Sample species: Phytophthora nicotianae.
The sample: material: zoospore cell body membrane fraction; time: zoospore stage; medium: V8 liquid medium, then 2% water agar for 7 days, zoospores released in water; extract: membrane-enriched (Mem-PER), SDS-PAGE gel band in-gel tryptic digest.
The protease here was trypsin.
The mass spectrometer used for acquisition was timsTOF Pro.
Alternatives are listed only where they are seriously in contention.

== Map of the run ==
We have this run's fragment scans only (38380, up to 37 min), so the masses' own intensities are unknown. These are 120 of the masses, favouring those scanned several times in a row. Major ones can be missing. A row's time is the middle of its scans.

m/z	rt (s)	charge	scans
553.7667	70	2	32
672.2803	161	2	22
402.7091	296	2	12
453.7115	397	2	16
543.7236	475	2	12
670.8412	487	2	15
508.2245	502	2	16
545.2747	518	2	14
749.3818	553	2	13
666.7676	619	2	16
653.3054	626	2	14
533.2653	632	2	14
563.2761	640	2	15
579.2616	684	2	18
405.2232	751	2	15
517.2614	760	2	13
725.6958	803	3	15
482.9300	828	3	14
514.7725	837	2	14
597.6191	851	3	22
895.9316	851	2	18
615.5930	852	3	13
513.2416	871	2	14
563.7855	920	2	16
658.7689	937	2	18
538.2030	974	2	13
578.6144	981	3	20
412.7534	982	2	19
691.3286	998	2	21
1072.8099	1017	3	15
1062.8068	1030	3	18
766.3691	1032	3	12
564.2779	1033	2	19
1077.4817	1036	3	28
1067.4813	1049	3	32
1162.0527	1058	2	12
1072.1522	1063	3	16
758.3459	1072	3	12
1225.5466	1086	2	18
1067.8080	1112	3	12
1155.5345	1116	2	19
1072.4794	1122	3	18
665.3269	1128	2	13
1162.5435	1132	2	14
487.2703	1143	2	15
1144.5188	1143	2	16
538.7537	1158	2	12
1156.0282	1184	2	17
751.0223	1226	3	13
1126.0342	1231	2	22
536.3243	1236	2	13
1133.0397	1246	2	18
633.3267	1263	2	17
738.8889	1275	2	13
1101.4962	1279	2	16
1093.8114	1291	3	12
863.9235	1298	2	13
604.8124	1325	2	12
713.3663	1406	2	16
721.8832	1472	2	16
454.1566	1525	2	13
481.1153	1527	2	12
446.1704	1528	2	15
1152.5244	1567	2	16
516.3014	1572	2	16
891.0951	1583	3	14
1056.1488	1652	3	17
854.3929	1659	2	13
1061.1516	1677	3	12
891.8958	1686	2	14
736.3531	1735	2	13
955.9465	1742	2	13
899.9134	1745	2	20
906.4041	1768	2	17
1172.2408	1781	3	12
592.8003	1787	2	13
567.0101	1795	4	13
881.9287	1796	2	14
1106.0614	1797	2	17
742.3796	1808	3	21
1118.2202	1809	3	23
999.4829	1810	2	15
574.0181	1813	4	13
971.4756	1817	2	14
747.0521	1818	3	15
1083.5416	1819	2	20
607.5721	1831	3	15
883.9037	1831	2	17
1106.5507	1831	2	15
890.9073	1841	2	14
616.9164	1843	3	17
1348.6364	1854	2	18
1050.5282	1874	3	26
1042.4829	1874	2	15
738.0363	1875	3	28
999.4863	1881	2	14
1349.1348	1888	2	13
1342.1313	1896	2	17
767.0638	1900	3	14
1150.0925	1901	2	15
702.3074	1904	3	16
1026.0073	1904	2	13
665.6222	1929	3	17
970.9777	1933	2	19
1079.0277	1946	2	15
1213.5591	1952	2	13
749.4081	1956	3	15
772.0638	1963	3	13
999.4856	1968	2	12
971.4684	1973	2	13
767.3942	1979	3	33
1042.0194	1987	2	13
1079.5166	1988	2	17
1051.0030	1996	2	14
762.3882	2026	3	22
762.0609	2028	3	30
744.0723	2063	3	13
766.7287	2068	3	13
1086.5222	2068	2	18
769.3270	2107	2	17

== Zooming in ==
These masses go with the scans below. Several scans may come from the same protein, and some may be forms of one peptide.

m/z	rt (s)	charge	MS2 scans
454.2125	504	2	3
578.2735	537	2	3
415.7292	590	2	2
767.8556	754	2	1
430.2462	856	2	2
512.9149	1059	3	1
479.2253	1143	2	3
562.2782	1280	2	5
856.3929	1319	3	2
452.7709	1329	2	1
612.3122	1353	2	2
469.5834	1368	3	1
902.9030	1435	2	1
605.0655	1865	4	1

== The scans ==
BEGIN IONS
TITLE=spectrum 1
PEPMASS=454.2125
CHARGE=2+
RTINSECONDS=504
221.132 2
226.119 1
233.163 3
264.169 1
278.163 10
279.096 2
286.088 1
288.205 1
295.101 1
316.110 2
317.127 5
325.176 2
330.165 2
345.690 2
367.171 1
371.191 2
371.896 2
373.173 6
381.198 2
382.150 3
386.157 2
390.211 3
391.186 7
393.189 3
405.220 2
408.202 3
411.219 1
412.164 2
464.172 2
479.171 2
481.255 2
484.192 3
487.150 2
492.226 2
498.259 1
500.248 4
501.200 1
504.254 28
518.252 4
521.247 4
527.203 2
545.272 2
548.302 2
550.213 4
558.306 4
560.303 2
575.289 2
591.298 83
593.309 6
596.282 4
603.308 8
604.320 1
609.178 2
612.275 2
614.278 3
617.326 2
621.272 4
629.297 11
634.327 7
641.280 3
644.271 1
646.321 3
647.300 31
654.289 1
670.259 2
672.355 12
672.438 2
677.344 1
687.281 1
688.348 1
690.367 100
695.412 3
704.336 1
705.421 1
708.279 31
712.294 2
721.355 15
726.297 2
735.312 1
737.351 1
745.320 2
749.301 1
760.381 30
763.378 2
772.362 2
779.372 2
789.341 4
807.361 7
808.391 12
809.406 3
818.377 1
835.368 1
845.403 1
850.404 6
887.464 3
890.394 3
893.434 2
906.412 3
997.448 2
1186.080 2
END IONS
Best match: GC(cam)VSIEDK
Confidence: low, 45%
Peak assignments:
317.127	b3
330.165	SIE internal
345.690	y6(2+)
373.173	y3-H2O
391.186	y3
591.298	y5
672.355	y6-H2O
690.367	y6
850.404	y7

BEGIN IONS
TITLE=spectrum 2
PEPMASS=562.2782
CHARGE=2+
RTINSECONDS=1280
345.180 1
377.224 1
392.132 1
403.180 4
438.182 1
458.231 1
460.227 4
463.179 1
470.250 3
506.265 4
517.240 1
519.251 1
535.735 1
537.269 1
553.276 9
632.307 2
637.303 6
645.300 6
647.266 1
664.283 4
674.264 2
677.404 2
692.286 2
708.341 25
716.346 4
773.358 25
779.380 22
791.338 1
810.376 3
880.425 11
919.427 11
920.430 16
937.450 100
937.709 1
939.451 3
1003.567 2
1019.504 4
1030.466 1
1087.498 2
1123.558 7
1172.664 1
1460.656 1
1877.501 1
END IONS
Best match: SVGTAAMEMVK
Confidence: high, 99%
Peak assignments:
345.180	b4
377.224	y3
392.132	MEM internal
460.227	y9-H2O(2+)
506.265	y4
553.276	prec-H2O(2+)
637.303	y5
708.341	y6
779.380	y7
880.425	y8
919.427	y9-H2O
920.430	y9-NH3
937.450	y9
1019.504	y10-NH3

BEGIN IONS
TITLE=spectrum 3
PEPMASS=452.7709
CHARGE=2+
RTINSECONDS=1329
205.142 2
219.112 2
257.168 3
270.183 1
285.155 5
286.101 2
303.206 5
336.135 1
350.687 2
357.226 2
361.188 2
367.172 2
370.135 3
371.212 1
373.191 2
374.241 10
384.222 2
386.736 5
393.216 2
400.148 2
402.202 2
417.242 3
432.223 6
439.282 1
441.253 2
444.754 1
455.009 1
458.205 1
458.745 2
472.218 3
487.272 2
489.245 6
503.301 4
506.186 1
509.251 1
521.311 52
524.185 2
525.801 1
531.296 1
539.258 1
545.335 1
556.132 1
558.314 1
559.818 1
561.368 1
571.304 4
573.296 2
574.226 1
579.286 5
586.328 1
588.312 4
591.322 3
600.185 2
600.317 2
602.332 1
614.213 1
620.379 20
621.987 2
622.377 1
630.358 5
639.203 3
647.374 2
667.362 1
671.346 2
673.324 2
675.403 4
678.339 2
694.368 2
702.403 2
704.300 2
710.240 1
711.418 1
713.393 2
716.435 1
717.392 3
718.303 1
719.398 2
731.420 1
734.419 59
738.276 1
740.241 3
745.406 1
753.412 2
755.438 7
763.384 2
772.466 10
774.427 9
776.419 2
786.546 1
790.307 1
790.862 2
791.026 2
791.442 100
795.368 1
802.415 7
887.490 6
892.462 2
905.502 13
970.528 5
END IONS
Best match: LGNVFAVGK
Confidence: high, 99%
Peak assignments:
219.112	FA internal
285.155	b3
303.206	y3
361.188	NVF internal
374.241	y4
384.222	b4
432.223	NVFA internal
503.301	a5
521.311	y5
531.296	b5
602.332	b6
620.379	y6
717.392	y7-NH3
734.419	y7
774.427	y8-NH3
791.442	y8

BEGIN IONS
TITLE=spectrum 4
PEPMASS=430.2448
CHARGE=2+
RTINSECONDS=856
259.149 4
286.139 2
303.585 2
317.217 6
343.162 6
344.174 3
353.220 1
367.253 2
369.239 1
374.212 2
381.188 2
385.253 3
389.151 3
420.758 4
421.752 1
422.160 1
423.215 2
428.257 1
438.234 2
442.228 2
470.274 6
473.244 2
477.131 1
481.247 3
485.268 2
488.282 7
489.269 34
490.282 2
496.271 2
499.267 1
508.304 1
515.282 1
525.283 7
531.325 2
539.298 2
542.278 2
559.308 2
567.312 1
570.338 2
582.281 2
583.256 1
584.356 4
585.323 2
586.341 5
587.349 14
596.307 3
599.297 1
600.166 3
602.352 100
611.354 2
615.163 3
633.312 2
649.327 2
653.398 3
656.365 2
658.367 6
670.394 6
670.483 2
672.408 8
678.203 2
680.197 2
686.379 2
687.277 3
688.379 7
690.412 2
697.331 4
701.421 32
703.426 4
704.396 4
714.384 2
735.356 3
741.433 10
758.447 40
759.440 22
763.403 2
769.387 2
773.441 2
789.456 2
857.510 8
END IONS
Best match: TGVLGDAVK
Confidence: high, 98%
Peak assignments:
286.139	LGD internal
317.217	y3
343.162	GDAV internal
353.220	b4-H2O
428.257	b5
489.269	y5
585.323	y6-NH3
596.307	b7-H2O
602.352	y6
701.421	y7
758.447	y8

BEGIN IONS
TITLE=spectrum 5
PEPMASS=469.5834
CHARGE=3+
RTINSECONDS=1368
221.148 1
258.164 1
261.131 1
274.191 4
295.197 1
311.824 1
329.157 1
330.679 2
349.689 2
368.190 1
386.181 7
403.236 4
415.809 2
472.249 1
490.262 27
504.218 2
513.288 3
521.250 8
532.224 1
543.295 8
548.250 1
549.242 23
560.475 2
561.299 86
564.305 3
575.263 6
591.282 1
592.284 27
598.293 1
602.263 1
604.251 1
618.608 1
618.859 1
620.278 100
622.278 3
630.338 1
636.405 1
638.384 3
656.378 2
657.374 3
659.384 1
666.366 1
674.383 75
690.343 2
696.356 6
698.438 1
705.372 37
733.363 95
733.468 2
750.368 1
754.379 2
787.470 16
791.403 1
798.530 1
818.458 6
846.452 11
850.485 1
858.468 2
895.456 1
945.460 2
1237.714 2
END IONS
Best match: RGDGYALLASEVR
Confidence: high, 99%
Peak assignments:
274.191	y2
329.157	b3
386.181	b4
472.249	y4-H2O
490.262	y4
521.250	a5
549.242	b5
561.299	y5
592.284	a6
602.263	b6-H2O
620.278	b6
656.378	y6-H2O
674.383	y6
705.372	a7
733.363	b7
787.470	y7
818.458	a8
846.452	b8

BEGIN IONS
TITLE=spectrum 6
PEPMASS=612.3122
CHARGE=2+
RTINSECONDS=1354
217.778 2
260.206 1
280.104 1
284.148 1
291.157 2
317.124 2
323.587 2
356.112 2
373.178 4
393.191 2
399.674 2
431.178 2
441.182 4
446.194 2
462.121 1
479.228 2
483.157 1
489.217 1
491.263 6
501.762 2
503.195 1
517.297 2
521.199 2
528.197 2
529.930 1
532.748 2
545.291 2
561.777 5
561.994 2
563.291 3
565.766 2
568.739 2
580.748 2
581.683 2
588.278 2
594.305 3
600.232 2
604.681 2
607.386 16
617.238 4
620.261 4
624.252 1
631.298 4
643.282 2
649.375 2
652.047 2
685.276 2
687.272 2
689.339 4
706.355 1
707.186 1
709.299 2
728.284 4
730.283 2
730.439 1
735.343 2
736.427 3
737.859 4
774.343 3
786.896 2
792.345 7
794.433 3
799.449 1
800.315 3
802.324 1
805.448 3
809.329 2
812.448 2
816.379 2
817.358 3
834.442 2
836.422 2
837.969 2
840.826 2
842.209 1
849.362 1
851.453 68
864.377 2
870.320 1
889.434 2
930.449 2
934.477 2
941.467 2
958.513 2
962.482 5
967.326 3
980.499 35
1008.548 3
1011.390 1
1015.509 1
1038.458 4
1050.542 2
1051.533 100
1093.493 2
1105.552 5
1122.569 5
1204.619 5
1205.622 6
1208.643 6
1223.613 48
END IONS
Best match: TAAEN(deam)EFVTLK
Confidence: high, 99%
Peak assignments:
373.178	b4
561.777	y10(2+)
607.386	y5
617.238	b6
736.427	y6
851.453	y7
962.482	y8-H2O
980.499	y8
1051.533	y9
1105.552	y10-NH3
1122.569	y10
1223.613	prec

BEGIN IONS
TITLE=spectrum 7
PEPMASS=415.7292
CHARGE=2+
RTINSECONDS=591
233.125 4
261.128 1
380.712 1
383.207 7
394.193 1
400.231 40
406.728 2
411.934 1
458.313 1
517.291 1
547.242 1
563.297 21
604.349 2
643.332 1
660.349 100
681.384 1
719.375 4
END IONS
Best match: AVPYPQR
Confidence: medium, 75%
Peak assignments:
383.207	y3-NH3
400.231	y3
406.728	prec-H2O(2+)
563.297	y4
643.332	y5-NH3
660.349	y5

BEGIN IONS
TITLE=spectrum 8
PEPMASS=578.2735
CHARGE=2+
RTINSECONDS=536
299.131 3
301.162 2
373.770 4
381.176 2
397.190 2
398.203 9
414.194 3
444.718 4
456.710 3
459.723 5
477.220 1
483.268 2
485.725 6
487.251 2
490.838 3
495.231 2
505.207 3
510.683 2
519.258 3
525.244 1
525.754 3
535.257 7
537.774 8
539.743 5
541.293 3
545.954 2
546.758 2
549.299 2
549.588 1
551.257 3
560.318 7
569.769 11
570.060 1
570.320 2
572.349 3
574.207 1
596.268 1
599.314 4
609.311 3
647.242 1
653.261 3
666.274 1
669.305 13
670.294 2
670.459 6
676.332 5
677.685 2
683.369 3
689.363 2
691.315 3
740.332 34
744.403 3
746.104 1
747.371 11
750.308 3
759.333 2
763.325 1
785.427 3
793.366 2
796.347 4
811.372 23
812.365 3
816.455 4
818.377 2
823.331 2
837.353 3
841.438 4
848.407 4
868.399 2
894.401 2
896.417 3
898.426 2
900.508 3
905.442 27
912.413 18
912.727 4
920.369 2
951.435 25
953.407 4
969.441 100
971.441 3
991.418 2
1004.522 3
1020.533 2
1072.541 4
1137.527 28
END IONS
Relative to scan 2, this peptide measures about 31.99 Da heavier. Moved by the same mass: that scan's y5 to 669.305, y6 to 740.332, y7 to 811.372, y8 to 912.413, y9 to 969.441.
Best match: SVGTAAM(ox)EM(ox)VK
Confidence: high, 99%
Peak assignments:
397.190	y7-H2O(2+)
398.203	b5-H2O
456.710	y8(2+)
487.251	b6
525.754	y10-H2O(2+)
569.769	prec-NH3(2+)
669.305	y5
676.332	y6-CH4SO
740.332	y6
747.371	y7-CH4SO
763.325	b8
793.366	y7-H2O
811.372	y7
894.401	y8-H2O
905.442	y9-CH4SO
912.413	y8
951.435	y9-H2O
969.441	y9
991.418	b10-H2O

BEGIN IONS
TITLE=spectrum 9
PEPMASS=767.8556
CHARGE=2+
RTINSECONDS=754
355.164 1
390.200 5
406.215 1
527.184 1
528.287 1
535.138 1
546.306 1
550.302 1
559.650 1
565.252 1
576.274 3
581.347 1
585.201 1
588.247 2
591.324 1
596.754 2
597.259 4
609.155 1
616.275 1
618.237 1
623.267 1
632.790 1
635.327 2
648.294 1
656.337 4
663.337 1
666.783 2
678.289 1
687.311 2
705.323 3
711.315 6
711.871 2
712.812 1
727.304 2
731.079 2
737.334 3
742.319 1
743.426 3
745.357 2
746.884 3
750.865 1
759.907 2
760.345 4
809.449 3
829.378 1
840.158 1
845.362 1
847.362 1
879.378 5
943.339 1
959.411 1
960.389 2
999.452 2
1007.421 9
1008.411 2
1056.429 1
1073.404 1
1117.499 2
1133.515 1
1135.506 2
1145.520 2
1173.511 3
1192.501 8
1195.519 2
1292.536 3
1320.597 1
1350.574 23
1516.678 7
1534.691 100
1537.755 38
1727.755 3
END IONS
Best match: no peptide assigned

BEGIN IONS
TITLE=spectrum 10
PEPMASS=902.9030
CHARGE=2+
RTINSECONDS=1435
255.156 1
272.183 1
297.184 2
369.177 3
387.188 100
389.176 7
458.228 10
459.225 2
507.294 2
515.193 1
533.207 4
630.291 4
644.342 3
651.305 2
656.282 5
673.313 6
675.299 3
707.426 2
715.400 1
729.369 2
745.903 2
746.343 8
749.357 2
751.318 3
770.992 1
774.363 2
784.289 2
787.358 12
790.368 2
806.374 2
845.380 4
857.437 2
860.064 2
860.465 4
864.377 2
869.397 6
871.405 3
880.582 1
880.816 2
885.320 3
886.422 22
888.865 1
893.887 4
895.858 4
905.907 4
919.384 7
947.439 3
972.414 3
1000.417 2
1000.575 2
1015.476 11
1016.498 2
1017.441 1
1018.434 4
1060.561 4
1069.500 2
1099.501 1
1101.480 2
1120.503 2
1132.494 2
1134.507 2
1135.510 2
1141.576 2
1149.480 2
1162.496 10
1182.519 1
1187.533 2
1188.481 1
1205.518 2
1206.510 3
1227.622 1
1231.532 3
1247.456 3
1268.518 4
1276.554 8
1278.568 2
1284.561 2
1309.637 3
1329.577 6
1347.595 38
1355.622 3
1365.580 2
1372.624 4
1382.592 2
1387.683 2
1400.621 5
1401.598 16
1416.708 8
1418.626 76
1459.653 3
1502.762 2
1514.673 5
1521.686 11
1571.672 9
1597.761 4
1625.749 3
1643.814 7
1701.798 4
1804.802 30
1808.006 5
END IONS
Best match: NVSTGDVNVEM(ox)NAAPGVD
Confidence: high, 99%
Peak assignments:
369.177	y4-H2O
387.188	y4
458.228	y5
459.225	b5
656.282	b7-NH3
673.313	b7
787.358	b8
869.397	b9-NH3
886.422	b9
893.887	prec-H2O(2+)
919.384	y9
1015.476	b10
1018.434	y10
1132.494	y11
1134.507	a11
1135.510	a11 13C
1162.496	b11
1276.554	b12
1329.577	b13-H2O
1347.595	b13
1400.621	b14-H2O
1401.598	b14-NH3
1418.626	b14
1804.802	prec

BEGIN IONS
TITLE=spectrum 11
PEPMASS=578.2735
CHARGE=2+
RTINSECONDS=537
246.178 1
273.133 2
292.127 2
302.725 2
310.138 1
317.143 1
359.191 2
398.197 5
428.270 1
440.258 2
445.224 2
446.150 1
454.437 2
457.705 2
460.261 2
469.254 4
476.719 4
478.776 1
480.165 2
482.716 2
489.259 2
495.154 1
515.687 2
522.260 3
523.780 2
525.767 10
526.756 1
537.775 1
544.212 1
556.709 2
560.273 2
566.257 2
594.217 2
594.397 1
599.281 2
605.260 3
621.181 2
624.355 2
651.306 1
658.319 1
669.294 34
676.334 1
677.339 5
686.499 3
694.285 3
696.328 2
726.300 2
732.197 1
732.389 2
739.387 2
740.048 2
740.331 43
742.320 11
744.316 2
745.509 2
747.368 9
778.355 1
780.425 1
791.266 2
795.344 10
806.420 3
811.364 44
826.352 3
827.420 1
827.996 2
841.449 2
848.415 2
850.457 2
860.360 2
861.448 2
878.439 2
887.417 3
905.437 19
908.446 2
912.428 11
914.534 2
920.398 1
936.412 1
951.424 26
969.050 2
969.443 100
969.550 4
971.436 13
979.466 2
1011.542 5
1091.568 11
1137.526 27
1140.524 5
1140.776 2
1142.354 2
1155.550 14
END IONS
The same precursor as scan 8 and at about the same time. The peaks in common include that scan's y5, y6, y7, y8 and y9.
Best match: SVGTAAM(ox)EM(ox)VK
Confidence: high, 99%
Peak assignments:
246.178	y2
398.197	b5-H2O
495.154	AM(ox)EM(ox) internal
522.260	y4
669.294	y5
676.334	y6-CH4SO
740.331	y6
747.368	y7-CH4SO
811.364	y7
848.415	y8-CH4SO
905.437	y9-CH4SO
912.428	y8
951.424	y9-H2O
969.443	y9

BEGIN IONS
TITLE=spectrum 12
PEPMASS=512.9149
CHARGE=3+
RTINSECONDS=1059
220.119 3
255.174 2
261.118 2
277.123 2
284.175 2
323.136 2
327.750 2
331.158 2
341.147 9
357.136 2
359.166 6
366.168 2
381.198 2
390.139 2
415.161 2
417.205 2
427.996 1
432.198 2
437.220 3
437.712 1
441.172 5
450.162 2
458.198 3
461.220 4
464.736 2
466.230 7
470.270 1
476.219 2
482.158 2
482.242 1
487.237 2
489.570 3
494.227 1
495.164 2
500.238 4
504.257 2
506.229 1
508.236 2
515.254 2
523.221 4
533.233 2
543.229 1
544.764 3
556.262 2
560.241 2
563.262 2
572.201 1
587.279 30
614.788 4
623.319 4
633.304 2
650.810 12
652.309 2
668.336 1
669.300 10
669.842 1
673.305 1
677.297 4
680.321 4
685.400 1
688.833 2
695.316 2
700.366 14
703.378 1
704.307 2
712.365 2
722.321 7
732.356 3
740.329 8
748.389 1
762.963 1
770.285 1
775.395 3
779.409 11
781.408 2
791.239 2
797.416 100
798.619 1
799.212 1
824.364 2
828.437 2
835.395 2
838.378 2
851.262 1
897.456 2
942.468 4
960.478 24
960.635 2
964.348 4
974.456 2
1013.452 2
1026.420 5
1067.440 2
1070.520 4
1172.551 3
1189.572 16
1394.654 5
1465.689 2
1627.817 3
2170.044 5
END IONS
Best match: AFETQYPLSTDHK
Confidence: high, 99%
Peak assignments:
284.175	y2
441.172	STDH internal
482.242	y4-H2O
500.238	y4
544.764	y9(2+)
560.241	b5-NH3
587.279	y5
650.810	y11-H2O(2+)
700.366	y6
722.321	b6-H2O
740.329	b6
779.409	y7-H2O
797.416	y7
942.468	y8-H2O
960.478	y8
1070.520	y9-H2O
1172.551	y10-NH3
1189.572	y10
1465.689	y12

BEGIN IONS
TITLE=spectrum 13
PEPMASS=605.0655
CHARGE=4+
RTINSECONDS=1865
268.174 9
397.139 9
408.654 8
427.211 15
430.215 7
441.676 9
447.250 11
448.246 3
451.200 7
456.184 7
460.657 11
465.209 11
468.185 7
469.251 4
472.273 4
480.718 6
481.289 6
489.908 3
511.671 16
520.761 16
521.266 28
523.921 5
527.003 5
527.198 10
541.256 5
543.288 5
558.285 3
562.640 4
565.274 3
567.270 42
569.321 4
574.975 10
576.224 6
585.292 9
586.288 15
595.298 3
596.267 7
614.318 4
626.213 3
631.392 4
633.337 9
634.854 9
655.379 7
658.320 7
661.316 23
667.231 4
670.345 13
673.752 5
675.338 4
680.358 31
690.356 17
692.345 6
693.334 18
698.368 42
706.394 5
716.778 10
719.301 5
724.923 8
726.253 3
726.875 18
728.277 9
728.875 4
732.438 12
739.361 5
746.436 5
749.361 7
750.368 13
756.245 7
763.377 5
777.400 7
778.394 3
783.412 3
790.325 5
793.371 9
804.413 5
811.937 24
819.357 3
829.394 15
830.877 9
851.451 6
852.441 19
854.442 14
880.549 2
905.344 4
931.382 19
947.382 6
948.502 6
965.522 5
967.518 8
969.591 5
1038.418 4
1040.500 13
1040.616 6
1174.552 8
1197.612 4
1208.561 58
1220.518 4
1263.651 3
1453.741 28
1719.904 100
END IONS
Best match: HQFATIPGLLEGLPGHGPPDHAR
Confidence: fairly high, 90%
Peak assignments:
520.761	y10(2+)
567.270	b5-H2O
585.292	b5
595.298	y5
661.316	y13-H2O(2+)
670.345	y13(2+)
675.338	y6-NH3
680.358	b6-H2O
692.345	y6
698.368	b6
726.875	y14(2+)
749.361	y7
777.400	b7-H2O
778.394	b7-NH3
783.412	y15(2+)
811.937	y16(2+)
851.451	y17-H2O(2+)
852.441	b8
854.442	b17-H2O(2+)
948.502	b9-NH3
965.522	b9
967.518	y19(2+)
1040.500	y10
1719.904	y17

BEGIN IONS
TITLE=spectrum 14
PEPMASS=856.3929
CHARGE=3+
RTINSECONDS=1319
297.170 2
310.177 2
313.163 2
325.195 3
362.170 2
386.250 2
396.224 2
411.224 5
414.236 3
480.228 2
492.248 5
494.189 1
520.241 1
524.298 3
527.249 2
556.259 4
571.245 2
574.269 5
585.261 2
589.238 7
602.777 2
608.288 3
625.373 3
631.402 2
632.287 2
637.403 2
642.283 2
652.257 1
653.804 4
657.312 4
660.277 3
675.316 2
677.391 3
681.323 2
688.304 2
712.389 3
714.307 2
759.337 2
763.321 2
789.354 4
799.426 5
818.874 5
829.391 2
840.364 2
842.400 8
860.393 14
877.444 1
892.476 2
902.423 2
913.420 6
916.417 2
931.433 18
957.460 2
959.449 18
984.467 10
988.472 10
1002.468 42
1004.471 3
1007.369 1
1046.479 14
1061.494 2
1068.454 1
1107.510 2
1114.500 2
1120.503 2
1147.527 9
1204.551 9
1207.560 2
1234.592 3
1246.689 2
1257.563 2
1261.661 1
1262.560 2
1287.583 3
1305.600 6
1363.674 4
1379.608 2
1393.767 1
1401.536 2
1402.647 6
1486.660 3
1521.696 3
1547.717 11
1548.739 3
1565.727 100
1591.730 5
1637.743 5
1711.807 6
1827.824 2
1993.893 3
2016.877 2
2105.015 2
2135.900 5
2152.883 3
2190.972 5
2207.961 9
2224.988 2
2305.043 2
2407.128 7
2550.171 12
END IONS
Best match: no peptide assigned

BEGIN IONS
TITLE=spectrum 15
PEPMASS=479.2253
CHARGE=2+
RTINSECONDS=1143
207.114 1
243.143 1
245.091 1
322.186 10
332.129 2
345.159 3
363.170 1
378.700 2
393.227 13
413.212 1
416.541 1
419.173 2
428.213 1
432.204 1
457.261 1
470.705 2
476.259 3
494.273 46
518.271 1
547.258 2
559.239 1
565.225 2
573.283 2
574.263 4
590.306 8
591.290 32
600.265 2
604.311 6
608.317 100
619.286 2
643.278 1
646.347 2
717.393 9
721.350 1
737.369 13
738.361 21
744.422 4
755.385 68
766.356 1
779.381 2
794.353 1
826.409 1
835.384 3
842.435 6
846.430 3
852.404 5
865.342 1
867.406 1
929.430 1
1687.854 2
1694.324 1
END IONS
Best match: DSFNTAFR
Confidence: high, 99%
Peak assignments:
322.186	y2
332.129	b3-H2O
345.159	FNT-H2O internal
363.170	FNT internal
393.227	y3
476.259	y4-H2O
494.273	y4
565.225	b5
590.306	y5-H2O
591.290	y5-NH3
608.317	y5
737.369	y6-H2O
738.361	y6-NH3
755.385	y6

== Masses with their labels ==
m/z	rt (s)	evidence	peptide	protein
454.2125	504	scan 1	GC(cam)VSIEDK (only a guess)	H(+)-exporting diphosphatase (A0A0W8D627), if the peptide is right
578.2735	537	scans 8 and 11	SVGTAAM(ox)EM(ox)VK	H(+)-exporting diphosphatase (A0A0W8D627)
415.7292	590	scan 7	AVPYPQR (uncertain)	CSN2 of Bos taurus, a contaminant, if the peptide is right
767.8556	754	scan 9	unassigned	-
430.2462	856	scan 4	TGVLGDAVK	Large ribosomal subunit protein eL22 (A0A0W8DTU5)
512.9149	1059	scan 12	AFETQYPLSTDHK	H(+)-exporting diphosphatase (A0A0W8D627)
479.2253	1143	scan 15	DSFNTAFR	H(+)-exporting diphosphatase (A0A0W8D627)
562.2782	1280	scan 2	SVGTAAMEMVK	H(+)-exporting diphosphatase (A0A0W8D627)
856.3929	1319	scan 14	unassigned	-
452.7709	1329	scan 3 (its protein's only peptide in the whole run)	LGNVFAVGK	40S ribosomal protein S4 (W2J7R6) (rests on one peptide)
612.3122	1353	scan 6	TAAEN(deam)EFVTLK	-
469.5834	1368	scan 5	RGDGYALLASEVR	H(+)-exporting diphosphatase (A0A0W8D627)
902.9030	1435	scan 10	NVSTGDVNVEM(ox)NAAPGVD	-
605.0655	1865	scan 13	HQFATIPGLLEGLPGHGPPDHAR	H(+)-exporting diphosphatase (A0A0W8D627)

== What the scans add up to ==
- Scans 2, 5, 8, 11, 12, 13 and 15: 5 peptides of H(+)-exporting diphosphatase (AM588_10003207, A0A0W8D627). These scans cover residues 37-49, 154-161, 184-196, 568-578 and 582-604 of its 780 residues. Scan 1 may belong here too.